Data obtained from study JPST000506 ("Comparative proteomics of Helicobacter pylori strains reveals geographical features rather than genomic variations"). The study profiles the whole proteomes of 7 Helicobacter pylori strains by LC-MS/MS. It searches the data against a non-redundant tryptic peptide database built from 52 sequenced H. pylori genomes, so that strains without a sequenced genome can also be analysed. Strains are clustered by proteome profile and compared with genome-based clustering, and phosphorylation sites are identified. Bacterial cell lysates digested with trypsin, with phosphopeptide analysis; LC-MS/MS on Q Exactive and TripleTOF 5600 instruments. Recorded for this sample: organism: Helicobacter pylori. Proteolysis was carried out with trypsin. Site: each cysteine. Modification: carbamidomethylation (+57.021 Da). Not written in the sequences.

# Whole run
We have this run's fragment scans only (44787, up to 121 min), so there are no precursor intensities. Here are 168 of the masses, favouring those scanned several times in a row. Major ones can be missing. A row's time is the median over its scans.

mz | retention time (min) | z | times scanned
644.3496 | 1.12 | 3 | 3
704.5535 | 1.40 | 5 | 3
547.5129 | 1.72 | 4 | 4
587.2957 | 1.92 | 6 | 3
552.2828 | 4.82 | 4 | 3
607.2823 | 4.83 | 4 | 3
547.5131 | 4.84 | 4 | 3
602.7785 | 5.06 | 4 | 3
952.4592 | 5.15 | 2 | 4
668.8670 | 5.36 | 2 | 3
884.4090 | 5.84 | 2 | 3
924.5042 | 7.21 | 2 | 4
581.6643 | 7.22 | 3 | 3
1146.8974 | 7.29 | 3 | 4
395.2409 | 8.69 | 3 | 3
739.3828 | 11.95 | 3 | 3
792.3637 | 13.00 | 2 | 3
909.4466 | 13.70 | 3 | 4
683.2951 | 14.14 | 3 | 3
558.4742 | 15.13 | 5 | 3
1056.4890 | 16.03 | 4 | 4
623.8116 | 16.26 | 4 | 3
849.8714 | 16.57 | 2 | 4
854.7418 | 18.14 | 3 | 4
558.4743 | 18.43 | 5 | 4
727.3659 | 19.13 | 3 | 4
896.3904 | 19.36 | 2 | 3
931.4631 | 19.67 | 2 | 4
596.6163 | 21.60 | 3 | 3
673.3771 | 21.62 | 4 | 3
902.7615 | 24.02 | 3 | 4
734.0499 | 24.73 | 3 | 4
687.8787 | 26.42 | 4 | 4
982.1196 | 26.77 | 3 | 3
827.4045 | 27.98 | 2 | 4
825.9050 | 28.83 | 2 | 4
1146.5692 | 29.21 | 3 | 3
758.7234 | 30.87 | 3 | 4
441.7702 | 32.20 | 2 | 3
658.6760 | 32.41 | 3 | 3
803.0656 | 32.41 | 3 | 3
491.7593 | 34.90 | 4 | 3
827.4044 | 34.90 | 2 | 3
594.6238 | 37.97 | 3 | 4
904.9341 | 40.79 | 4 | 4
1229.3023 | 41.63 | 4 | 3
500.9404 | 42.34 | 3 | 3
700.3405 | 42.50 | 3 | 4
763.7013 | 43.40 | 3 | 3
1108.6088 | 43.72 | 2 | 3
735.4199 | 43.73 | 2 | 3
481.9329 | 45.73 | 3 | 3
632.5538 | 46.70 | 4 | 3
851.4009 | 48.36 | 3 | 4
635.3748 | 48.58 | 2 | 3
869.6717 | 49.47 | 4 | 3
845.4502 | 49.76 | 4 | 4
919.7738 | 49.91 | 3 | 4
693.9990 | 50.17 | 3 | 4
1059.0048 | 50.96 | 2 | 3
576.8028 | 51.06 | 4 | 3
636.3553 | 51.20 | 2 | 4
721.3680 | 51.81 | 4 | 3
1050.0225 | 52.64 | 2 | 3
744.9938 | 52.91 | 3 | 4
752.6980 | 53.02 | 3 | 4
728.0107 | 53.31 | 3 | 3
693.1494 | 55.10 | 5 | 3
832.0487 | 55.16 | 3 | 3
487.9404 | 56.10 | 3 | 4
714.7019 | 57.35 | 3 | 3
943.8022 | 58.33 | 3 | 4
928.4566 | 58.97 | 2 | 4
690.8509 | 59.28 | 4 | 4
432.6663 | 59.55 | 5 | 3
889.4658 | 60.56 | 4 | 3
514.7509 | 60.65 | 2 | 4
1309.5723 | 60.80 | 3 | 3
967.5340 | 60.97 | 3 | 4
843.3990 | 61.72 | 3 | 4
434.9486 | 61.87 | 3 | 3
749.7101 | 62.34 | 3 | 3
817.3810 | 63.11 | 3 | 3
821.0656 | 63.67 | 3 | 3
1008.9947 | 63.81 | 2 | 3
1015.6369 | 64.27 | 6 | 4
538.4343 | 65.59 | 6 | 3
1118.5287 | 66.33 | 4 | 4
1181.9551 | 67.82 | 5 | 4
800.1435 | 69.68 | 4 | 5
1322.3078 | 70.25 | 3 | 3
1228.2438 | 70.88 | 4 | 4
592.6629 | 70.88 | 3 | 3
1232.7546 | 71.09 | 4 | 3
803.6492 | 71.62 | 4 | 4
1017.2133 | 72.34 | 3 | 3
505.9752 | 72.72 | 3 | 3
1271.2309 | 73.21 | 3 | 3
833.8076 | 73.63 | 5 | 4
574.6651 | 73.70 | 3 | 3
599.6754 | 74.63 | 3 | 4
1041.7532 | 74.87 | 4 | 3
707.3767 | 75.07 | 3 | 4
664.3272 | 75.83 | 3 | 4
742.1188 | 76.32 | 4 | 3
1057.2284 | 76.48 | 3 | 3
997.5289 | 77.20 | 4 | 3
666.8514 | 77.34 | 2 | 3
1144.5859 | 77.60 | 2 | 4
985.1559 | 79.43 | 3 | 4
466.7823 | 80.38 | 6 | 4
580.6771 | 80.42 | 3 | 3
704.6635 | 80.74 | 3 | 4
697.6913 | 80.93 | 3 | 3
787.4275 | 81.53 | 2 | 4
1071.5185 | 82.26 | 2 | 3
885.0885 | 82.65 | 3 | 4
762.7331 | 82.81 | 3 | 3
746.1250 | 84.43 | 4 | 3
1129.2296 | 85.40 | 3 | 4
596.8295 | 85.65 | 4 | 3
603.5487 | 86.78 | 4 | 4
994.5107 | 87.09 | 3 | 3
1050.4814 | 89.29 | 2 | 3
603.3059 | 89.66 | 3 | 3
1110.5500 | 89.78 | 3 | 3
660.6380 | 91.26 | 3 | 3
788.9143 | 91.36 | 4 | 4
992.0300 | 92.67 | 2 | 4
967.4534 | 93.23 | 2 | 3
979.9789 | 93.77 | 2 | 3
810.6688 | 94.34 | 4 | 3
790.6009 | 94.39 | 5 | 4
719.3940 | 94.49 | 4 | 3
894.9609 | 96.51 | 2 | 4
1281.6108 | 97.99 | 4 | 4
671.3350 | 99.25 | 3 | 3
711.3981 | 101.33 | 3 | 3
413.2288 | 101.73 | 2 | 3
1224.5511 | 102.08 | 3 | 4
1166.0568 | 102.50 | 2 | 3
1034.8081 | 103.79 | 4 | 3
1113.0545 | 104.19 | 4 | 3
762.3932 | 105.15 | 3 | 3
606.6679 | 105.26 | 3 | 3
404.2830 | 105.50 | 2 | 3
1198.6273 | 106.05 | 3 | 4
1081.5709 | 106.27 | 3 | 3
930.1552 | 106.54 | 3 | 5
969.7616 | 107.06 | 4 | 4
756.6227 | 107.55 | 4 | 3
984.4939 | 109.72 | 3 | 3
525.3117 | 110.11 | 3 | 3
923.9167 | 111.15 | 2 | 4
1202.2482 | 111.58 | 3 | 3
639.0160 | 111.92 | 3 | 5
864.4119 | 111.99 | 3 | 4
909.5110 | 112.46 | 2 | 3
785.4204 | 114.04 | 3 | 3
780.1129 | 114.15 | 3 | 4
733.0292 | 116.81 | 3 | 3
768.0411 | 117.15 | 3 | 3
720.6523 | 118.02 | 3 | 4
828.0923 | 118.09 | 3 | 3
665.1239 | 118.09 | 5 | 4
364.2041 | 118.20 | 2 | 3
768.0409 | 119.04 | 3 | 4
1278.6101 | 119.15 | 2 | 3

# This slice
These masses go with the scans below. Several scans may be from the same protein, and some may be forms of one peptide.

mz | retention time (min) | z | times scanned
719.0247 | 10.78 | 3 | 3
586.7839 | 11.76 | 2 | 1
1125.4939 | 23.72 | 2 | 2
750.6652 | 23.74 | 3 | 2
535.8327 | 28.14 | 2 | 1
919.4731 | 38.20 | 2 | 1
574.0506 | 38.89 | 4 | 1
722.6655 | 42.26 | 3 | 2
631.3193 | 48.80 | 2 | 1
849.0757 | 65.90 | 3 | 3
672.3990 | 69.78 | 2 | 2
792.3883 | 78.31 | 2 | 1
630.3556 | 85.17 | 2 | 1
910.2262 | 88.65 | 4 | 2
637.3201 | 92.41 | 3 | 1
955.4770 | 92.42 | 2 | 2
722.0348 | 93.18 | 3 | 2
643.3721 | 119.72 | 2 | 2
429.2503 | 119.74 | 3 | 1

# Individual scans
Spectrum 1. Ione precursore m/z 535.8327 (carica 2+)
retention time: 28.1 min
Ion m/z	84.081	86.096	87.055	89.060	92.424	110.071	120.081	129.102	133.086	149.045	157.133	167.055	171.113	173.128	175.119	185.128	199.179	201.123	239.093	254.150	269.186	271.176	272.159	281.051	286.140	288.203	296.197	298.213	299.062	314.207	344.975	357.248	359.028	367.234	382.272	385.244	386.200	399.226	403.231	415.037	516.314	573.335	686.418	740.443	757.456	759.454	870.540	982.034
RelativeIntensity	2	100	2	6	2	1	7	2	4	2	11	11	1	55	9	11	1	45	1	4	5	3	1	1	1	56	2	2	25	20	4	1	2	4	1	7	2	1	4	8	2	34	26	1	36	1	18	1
Interpretation: SLIALGIDLR
How sure: 99%
Ions assigned: 86.096: imm. L/I | 288.203: y2 | 173.128: a2 | 201.123: b2 | 757.456: y7 | 573.335: y5 | 686.418: y6 | 314.207: b3 | 870.540: y8 | 157.133: IA-CO internal | 185.128: IA internal | 175.119: y1 | 385.244: b4 | 367.234: b4-H2O | 403.231: y3 | 271.176: y2-NH3 | 296.197: b3-H2O | 298.213: LIA internal | 516.314: y4 | 386.200: y3-NH3 | 399.226: LGID internal | 357.248: a4 | 286.140: GID internal | 171.113: LG internal

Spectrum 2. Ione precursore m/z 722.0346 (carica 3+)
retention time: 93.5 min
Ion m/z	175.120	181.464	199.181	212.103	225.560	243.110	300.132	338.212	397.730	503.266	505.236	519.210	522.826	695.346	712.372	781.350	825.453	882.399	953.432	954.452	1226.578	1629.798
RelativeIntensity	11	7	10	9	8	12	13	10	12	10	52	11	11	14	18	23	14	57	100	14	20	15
Interpretation: NQGVDVVLLSSVATFESNER
How sure: 99%
Ions assigned: 953.432: y8 | 882.399: y7 | 505.236: y4 | 781.350: y6 | 1226.578: y11 | 712.372: b7 | 695.346: b7-NH3 | 825.453: b8 | 300.132: b3 | 243.110: b2 | 175.120: y1

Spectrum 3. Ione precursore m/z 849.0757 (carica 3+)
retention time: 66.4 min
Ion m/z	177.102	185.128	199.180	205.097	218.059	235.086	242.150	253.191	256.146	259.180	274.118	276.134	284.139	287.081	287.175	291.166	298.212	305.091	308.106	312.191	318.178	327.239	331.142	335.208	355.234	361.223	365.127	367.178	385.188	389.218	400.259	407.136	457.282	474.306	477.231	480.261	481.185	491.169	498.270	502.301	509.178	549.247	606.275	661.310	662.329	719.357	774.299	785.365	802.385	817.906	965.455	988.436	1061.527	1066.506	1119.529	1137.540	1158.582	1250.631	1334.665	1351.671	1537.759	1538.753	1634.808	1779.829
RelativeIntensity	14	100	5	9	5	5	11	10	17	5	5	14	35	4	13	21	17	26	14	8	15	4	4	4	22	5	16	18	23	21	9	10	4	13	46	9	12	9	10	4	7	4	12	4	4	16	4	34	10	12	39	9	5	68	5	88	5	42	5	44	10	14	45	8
Interpretation: no peptide assigned

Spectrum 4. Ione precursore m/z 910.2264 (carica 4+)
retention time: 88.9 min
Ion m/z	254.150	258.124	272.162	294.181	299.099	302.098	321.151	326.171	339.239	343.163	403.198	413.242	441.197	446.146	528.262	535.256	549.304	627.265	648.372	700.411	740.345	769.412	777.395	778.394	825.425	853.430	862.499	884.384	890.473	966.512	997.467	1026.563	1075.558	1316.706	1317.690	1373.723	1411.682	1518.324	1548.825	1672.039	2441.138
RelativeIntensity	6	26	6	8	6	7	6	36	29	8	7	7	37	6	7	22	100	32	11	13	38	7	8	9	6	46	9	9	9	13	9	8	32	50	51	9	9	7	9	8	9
Interpretation: WAPEVDGEILINDSELTTPLKPGHYTIVPSAFK
How sure: 90%
Ions assigned: 549.304: y5 | 1317.690: y12 isotope | 1316.706: y12 | 441.197: PEVD internal | 326.171: PEV internal | 627.265: PEVDGE internal | 339.239: PLK internal | 258.124: b2 | 648.372: y6 | 997.467: b9 | 862.499: y8 | 884.384: b8 | 343.163: IND internal | 294.181: y2 | 403.198: PSAF internal | 302.098: DGE internal | 413.242: GEIL internal | 446.146: NDSE internal

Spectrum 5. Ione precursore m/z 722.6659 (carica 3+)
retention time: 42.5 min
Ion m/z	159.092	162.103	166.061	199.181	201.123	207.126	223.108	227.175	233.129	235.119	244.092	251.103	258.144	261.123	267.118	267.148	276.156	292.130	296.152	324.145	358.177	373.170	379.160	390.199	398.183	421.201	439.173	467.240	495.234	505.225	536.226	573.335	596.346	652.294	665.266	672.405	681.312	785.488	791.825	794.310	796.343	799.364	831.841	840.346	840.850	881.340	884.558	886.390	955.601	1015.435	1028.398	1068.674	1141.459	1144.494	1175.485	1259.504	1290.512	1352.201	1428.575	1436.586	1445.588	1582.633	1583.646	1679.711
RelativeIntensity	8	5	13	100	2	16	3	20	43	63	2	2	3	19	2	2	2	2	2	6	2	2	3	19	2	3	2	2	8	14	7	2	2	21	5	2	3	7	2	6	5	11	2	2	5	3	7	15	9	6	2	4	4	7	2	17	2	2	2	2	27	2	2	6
Interpretation: LIPYPHWDEESFFDNEK
How sure: 99%
Ions assigned: 199.181: a2 | 235.119: PH internal | 233.129: PY-CO internal | 1445.588: y11 | 652.294: y5 | 227.175: b2 | 390.199: y3 | 261.123: PY internal | 1259.504: y10 | 207.126: PH-CO internal | 886.390: y7 | 505.225: y4 | 799.364: y6 | 159.092: imm. W | 495.234: PYPH internal | 536.226: PHWD internal | 1144.494: y9 | 1679.711: y13 | 324.145: HW internal | 1015.435: y8 | 794.310: PHWDEE internal | 796.343: PYPHWD internal | 665.266: PHWDE internal | 258.144: y2-H2O | 421.201: PHW internal | 681.312: PYPHW internal | 373.170: y3-NH3 | 398.183: YPH internal | 439.173: HWD internal | 276.156: y2 | 791.825: y12++ | 1583.646: y12 isotope | 1428.575: y11-NH3 | 840.346: y13++ | 1582.633: y12 | 244.092: NE internal | 358.177: PYP internal | 296.152: HW-CO internal | 831.841: y13-NH3++

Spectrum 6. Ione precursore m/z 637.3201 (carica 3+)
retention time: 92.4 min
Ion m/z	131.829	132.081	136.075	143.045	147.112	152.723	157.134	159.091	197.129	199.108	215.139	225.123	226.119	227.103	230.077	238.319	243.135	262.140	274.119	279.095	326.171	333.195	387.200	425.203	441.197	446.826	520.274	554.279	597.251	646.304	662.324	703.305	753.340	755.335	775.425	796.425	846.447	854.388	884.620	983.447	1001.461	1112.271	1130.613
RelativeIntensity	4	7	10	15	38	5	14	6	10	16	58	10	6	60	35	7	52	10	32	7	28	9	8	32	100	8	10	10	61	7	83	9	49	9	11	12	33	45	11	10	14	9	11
Interpretation: ELIPEVDIFTGVGDYDK
How sure: 99%
Ions assigned: 441.197: PEVD internal | 597.251: y5 | 227.103: PE internal | 215.139: a2 | 243.135: b2 | 753.340: y7 | 854.388: y8 | 147.112: y1 | 425.203: y3 | 326.171: PEV internal | 199.108: PE-CO internal | 1001.461: y9 | 262.140: y2 | 554.279: PEVDI internal | 983.447: y9-H2O | 136.075: imm. Y | 225.123: b2-H2O | 279.095: DY internal

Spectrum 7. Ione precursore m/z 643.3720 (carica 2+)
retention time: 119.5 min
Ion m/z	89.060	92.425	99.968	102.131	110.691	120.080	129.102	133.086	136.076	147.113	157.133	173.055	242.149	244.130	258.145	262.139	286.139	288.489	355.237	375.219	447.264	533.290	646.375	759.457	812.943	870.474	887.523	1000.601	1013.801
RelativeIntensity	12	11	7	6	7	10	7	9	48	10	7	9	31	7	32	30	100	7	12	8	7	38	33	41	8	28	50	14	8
Interpretation: DGLIQLISAIDK
How sure: 99%
Ions assigned: 286.139: b3 | 887.523: y8 | 759.457: y7 | 533.290: y5 | 646.375: y6 | 258.145: a3 | 242.149: IQ internal | 262.139: y2 | 1000.601: y9 | 355.237: LIQ internal | 147.113: y1 | 173.055: b2 | 375.219: y3 | 244.130: y2-H2O | 129.102: y1-H2O

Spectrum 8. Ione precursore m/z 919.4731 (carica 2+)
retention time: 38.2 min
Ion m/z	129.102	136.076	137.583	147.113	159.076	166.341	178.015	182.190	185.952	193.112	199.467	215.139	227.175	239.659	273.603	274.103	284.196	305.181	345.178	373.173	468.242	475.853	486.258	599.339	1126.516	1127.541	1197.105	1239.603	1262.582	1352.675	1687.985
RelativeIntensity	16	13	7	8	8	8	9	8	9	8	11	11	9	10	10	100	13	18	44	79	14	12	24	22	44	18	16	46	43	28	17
Interpretation: SADVILINTCGFIESAK
How sure: 99%
Ions assigned: 274.103: b3 | 373.173: b4 | 1239.603: y11 | 1126.516: y10 | 345.178: a4 | 1352.675: y12 | 486.258: b5 | 599.339: b6 | 305.181: y3 | 1127.541: b11-NH3 | 129.102: y1-H2O | 468.242: b5-H2O | 227.175: IL internal | 147.113: y1 | 159.076: b2

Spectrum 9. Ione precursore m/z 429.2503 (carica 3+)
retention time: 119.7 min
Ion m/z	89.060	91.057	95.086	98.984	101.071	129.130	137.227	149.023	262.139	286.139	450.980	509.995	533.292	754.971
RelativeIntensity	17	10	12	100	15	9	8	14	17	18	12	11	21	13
The same neutral mass as scan 7, in a different charge state and at about the same time. The peaks in common include scan 7's b3, y2 and y5.
Interpretation: DGLIQLISAIDK
How sure: 90%
Ions assigned: 533.292: y5 | 286.139: b3 | 262.139: y2 | 101.071: imm. Q

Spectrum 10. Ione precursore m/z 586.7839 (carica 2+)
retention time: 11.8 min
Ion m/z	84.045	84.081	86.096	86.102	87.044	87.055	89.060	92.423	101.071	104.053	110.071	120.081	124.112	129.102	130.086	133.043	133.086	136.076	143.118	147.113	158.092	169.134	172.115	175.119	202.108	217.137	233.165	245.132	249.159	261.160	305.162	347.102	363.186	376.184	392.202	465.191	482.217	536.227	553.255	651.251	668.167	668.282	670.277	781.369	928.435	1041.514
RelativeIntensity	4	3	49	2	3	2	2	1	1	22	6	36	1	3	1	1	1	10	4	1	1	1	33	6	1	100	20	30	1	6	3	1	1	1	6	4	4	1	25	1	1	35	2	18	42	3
Interpretation: MIFIDACFR
How sure: 99%
Ions assigned: 217.137: a2 | 86.096: imm. L/I | 928.435: y7 | 120.081: imm. F | 668.282: y5 | 245.132: b2 | 553.255: y4 | 104.053: imm. M | 233.165: IF-CO internal | 781.369: y6 | 175.119: y1 | 392.202: b3 | 261.160: IF internal | 465.191: y3-NH3 | 482.217: y3 | 1041.514: y8 | 305.162: y2-NH3 | 158.092: y1-NH3 | 133.043: imm. C(cam) | 347.102: DAC internal | 376.184: FID internal | 536.227: y4-NH3 | 651.251: y5-NH3

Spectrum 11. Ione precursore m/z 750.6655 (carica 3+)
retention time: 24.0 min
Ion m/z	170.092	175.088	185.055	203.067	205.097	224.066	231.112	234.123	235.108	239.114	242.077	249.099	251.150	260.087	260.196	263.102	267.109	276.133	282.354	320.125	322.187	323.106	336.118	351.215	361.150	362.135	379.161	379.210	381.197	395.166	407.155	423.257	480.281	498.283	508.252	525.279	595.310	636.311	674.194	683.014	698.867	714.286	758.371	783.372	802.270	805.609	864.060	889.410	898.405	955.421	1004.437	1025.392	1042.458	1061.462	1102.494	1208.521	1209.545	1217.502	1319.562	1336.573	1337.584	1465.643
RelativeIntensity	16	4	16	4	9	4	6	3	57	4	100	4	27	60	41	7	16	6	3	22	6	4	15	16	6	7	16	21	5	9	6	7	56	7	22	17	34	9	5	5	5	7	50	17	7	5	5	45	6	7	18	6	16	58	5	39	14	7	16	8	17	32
Interpretation: GSDFGALHEQFGDMYDGYIK
How sure: 99%
Ions assigned: 242.077: b3-H2O | 260.087: b3 | 1061.462: y9 | 235.108: DF-CO internal | 480.281: y4 | 758.371: y6 | 889.410: y7 | 260.196: y2 | 1208.521: y10 | 595.310: y5 | 251.150: LH internal | 320.125: DFG internal | 508.252: LHEQ internal | 379.210: GALH internal | 1004.437: y8 | 185.055: SD-H2O internal | 379.161: a4 | 267.109: HE internal | 1042.458: b10 | 1319.562: y11-NH3 | 336.118: YDG internal | 1209.545: y10 isotope | 205.097: FG internal | 395.166: HEQ internal | 423.257: y3 | 263.102: DF internal | 322.187: ALH internal | 276.133: QF internal | 407.155: b4 | 249.099: HE-H2O internal | 239.114: HE-CO internal | 203.067: SD internal

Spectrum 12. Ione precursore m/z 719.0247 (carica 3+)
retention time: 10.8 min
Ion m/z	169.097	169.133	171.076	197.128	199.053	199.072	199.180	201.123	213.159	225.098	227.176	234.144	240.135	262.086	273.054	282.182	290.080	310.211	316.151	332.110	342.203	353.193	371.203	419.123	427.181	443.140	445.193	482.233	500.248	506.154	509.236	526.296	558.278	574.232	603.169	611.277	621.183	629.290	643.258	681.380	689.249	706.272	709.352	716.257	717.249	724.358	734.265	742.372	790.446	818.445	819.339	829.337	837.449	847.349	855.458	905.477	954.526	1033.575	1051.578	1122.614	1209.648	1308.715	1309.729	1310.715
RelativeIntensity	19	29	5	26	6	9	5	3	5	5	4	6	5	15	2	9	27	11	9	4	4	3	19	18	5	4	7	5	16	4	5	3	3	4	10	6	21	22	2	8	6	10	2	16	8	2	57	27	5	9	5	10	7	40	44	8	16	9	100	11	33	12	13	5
Interpretation: CEESDLIVSAPVLLEEHSK
How sure: 99%
Ions assigned: 1051.578: y9 | 734.265: b6 | 855.458: y7 | 847.349: b7 | 1209.648: y11 | 169.133: PV-CO internal | 742.372: y6 | 290.080: b2 | 197.128: PV internal | 629.290: y5 | 621.183: b5 | 169.097: AP internal | 371.203: y3 | 419.123: b3 | 500.248: y4 | 716.257: b6-H2O | 954.526: y8 | 262.086: a2 | 1309.729: y12 isotope | 1308.715: y12 | 310.211: PVL internal | 1122.614: y10 | 603.169: b5-H2O | 706.272: a6 | 829.337: b7-H2O | 1033.575: y9-H2O | 316.151: SDL internal | 681.380: PVLLEE internal | 717.249: b6-H2O isotope | 445.193: ESDL internal | 837.449: y7-H2O | 611.277: y5-H2O | 234.144: y2 | 225.098: HS internal | 482.233: y4-H2O | 199.180: LI-CO internal | 1310.715: y12 2nd isotope | 213.159: IV internal | 509.236: LEEH internal | 506.154: b4 | 227.176: LI internal | 342.203: DLI internal | 332.110: ESD internal | 353.193: y3-H2O | 526.296: y9++ | 724.358: y6-H2O

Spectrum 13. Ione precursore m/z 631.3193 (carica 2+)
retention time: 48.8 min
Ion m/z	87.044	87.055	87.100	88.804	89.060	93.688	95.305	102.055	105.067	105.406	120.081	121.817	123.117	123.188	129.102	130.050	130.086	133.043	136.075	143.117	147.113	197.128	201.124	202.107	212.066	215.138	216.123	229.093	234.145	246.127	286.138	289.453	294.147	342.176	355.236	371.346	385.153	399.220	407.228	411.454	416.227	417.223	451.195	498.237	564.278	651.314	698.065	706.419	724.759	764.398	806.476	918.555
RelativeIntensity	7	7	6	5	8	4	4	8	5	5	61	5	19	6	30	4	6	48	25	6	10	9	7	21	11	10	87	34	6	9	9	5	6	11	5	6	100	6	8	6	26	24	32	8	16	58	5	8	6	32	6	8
Interpretation: [-17.0265]-QLCLISLGCSK
How sure: 99%
Ions assigned: 385.153: b3 | 651.314: y6 | 133.043: imm. C(cam) | 764.398: y7 | 451.195: y4 | 129.102: y1-H2O | 564.278: y5 | 147.113: y1 | 197.128: a2 | 498.237: b4 | 234.145: y2 | 130.086: y1-NH3

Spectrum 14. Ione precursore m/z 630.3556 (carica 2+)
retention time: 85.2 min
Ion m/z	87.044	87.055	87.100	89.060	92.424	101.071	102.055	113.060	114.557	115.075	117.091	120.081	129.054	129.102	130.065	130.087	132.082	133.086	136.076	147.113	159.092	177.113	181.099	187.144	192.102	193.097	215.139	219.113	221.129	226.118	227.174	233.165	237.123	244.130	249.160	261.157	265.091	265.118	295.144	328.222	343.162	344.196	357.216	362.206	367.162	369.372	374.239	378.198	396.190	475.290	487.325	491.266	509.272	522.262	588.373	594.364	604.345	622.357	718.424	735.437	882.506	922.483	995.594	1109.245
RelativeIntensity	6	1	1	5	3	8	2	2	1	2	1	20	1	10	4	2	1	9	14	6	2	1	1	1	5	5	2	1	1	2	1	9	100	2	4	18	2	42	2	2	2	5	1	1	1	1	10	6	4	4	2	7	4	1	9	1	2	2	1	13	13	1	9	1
Interpretation: TYLFFTLINK
How sure: 50%
Could also be: TYLFFTLLNK 50%
Leucine and isoleucine cannot be told apart here.
Ions assigned (first sequence): 237.123: a2 | 265.118: b2 | 120.081: imm. F | 261.157: y2 | 136.076: imm. Y | 882.506: y7 | 735.437: y6 | 129.102: y1-H2O | 374.239: y3 | 588.373: y5 | 995.594: y8 | 147.113: y1 | 378.198: b3 | 344.196: FTL-H2O internal | 475.290: FTLI internal | 509.272: LFFT internal | 396.190: FFT internal | 215.139: TL internal | 295.144: FF internal | 487.325: y4 | 244.130: y2-NH3 | 328.222: TLI internal | 130.087: y1-NH3 | 362.206: FTL internal | 187.144: TL-CO internal | 227.174: LI internal | 718.424: y6-NH3 | 357.216: y3-NH3 | 87.055: imm. N

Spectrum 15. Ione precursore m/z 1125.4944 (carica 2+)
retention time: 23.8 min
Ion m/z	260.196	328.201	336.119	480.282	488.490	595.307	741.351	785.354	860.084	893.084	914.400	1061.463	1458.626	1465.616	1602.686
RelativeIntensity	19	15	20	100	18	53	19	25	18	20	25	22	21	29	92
The same neutral mass as scan 11, in a different charge state and at about the same time. Shared peaks include scan 11's y2, y4, y5 and y9.
Interpretation: GSDFGALHEQFGDMYDGYIK
How sure: 90%
Ions assigned: 480.282: y4 | 1602.686: y13 | 595.307: y5 | 1465.616: y12 | 785.354: b8 | 914.400: b9 | 1061.463: y9 | 336.119: YDG internal | 260.196: y2 | 741.351: y6-NH3

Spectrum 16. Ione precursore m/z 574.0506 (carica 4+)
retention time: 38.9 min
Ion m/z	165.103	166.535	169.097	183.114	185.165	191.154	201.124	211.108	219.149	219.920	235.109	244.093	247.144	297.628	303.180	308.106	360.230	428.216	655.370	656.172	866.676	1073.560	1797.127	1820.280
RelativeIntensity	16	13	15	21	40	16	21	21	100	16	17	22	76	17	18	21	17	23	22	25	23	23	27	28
Interpretation: FVIVDAGMNDFLRPSLYHAK
How sure: 60%
Ions assigned: 219.149: a2 | 247.144: b2 | 1073.560: y19++ | 244.093: DAG internal | 201.124: y2-NH3 | 360.230: b3

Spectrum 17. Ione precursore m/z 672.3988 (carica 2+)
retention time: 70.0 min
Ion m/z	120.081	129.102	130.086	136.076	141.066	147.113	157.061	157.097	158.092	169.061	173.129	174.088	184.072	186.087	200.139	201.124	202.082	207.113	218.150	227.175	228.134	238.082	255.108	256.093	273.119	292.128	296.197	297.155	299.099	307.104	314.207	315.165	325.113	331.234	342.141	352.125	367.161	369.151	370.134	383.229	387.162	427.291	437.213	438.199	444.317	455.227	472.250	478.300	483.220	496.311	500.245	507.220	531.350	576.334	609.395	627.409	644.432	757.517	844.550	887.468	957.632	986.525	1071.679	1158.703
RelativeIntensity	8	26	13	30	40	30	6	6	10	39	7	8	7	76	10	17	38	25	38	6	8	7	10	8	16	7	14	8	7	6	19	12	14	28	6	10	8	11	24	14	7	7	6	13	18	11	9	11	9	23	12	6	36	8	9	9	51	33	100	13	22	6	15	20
Interpretation: ANSNLSILSLLAK
How sure: 99%
Ions assigned: 844.550: y8 | 186.087: b2 | 644.432: y6 | 169.061: b2-NH3 | 202.082: NS internal | 218.150: y2 | 531.350: y5 | 757.517: y7 | 147.113: y1 | 331.234: y3 | 129.102: y1-H2O | 370.134: b4-NH3 | 957.632: y9 | 1158.703: y11 | 314.207: y3-NH3 | 444.317: y4 | 201.124: y2-NH3 | 273.119: b3 | 1071.679: y10 | 130.086: y1-NH3 | 315.165: SNL internal | 500.245: b5 | 369.151: b4-H2O | 158.092: a2 | 255.108: b3-H2O | 200.139: y2-H2O | 472.250: a5 | 483.220: b5-NH3 | 627.409: y6-NH3 | 256.093: b3-NH3 | 174.088: NS-CO internal | 297.155: SNL-H2O internal | 228.134: NL internal | 387.162: b4 | 184.072: NS-H2O internal | 427.291: y4-NH3 | 227.175: IL internal

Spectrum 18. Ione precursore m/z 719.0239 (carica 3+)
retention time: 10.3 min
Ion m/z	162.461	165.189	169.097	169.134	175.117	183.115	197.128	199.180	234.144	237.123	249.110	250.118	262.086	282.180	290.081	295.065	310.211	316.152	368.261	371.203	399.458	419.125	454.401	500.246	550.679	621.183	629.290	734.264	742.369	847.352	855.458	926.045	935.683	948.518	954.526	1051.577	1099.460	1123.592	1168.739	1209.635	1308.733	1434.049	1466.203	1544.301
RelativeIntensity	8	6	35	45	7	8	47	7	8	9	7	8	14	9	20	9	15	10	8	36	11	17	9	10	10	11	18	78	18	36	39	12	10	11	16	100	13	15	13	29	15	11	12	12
The same precursor as scan 12. Recurring here: that scan's y3, y4, y5, y6, y7, y8, y9 and y11.
Interpretation: CEESDLIVSAPVLLEEHSK
How sure: 99%
Ions assigned: 1051.577: y9 | 734.264: b6 | 197.128: PV internal | 169.134: PV-CO internal | 855.458: y7 | 847.352: b7 | 371.203: y3 | 169.097: AP internal | 1209.635: y11 | 290.081: b2 | 742.369: y6 | 629.290: y5 | 419.125: b3 | 954.526: y8 | 310.211: PVL internal | 262.086: a2 | 621.183: b5 | 500.246: y4 | 316.152: SDL internal | 234.144: y2

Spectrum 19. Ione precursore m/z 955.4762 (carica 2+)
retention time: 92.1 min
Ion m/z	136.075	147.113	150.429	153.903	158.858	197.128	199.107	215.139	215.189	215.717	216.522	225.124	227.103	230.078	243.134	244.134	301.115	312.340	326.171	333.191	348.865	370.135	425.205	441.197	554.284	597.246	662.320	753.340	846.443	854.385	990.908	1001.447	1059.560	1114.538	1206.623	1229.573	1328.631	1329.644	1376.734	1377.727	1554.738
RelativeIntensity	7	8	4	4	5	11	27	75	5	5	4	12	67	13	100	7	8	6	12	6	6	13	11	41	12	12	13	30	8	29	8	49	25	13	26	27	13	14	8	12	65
Same neutral mass as scan 6, in a different charge state and at about the same time. Recurring here: that scan's b2, y1, y3, y5, y7, y8 and y9.
Interpretation: ELIPEVDIFTGVGDYDK
How sure: 99%
Ions assigned: 243.134: b2 | 215.139: a2 | 227.103: PE internal | 1554.738: y14 | 1001.447: y9 | 441.197: PEVD internal | 753.340: y7 | 854.385: y8 | 199.107: PE-CO internal | 1229.573: y11 | 1329.644: y12 isotope | 1114.538: y10 | 1328.631: y12 | 597.246: y5 | 554.284: PEVDI internal | 326.171: PEV internal | 225.124: b2-H2O | 425.205: y3 | 147.113: y1 | 136.075: imm. Y | 244.134: y2-H2O

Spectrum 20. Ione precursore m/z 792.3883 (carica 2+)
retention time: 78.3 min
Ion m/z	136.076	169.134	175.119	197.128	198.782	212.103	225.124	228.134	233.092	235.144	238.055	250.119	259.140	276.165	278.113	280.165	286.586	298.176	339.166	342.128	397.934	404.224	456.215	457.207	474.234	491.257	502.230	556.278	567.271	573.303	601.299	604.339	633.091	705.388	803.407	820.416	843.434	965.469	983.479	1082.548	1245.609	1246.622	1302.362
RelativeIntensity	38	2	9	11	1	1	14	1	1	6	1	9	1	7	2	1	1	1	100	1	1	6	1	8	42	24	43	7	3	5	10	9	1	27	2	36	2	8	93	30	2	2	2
Interpretation: [-17.0265]-QLNYVYDTISQTR
How sure: 99%
Ions assigned: 339.166: b3 | 983.479: y8 | 502.230: b4 | 474.234: y4-NH3 | 136.076: imm. Y | 820.416: y7 | 1082.548: y9 | 705.388: y6 | 491.257: y4 | 225.124: b2 | 197.128: a2 | 601.299: b5 | 250.119: NY-CO internal | 604.339: y5 | 175.119: y1 | 965.469: y8-H2O | 276.165: y2 | 404.224: y3 | 573.303: a5 | 1246.622: y10 isotope | 278.113: NY internal | 1245.609: y10 | 228.134: LN internal | 259.140: y2-NH3

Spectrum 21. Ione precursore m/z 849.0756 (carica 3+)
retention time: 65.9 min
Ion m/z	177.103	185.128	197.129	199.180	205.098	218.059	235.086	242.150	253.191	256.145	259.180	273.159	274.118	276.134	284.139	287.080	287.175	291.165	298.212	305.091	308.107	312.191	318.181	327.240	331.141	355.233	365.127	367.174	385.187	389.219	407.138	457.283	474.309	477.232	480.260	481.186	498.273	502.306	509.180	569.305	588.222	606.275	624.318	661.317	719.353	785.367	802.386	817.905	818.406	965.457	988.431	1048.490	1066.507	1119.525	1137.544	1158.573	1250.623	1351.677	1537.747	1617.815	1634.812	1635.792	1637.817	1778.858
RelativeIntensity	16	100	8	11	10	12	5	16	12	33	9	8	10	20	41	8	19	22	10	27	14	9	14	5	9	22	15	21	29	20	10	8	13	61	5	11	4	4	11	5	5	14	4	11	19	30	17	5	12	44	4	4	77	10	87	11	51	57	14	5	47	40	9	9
Interpretation: none found

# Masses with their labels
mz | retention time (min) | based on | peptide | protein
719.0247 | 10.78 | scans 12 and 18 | CEESDLIVSAPVLLEEHSK | a variant or close relative of C-N hydrolase family amidase (A0AAD1D9J8)
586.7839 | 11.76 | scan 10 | MIFIDACFR | hemE
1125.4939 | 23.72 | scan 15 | GSDFGALHEQFGDMYDGYIK | Sodium:calcium antiporter (A0ABD7CBC3)
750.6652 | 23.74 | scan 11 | GSDFGALHEQFGDMYDGYIK | Sodium:calcium antiporter (A0ABD7CBC3)
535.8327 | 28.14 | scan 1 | SLIALGIDLR | lysA
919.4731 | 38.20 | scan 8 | SADVILINTCGFIESAK | rimO
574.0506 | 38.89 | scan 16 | FVIVDAGMNDFLRPSLYHAK (uncertain) | lysA, if the peptide is right
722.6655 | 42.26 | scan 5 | LIPYPHWDEESFFDNEK | C-N hydrolase family amidase (A0AAD1D9J8)
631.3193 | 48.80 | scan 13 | [-17.0265]-QLCLISLGCSK | rimO
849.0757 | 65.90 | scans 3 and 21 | unknown | -
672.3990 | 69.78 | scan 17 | ANSNLSILSLLAK | a variant or close relative of lysA
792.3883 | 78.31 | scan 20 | [-17.0265]-QLNYVYDTISQTR | hemE
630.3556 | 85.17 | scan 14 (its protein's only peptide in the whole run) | TYLFFTLINK (I or L uncertain) | Uncharacterized protein (A0A1A9H822) (rests on one peptide)
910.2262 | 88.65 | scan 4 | WAPEVDGEILINDSELTTPLKPGHYTIVPSAFK | a variant or close relative of rimO
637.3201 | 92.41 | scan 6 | ELIPEVDIFTGVGDYDK | rimO
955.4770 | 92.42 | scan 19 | ELIPEVDIFTGVGDYDK | rimO
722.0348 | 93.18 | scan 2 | NQGVDVVLLSSVATFESNER | C-N hydrolase family amidase (A0AAD1D9J8)
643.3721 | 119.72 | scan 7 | DGLIQLISAIDK | rimO
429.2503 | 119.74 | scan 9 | DGLIQLISAIDK | rimO

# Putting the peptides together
- Scans 1 and 17: 2 peptides of Diaminopimelate decarboxylase (lysA, B4XMC6) or of its close relatives. Scan 16 may belong here too.
- Scans 2, 5, 12 and 18: 3 peptides of C-N hydrolase family amidase (HPATCC43504_00050, A0AAD1D9J8) or of its close relatives.
- Scans 4, 6, 7, 8, 9, 13 and 19: 5 peptides of Ribosomal protein uS12 methylthiotransferase RimO (rimO, A0A4Y4WVT5) or of its close relatives.
- Scans 10 and 20: 2 peptides of Uroporphyrinogen decarboxylase (hemE, O25325). These scans cover residues 1-9 and 113-125 of its 339 residues.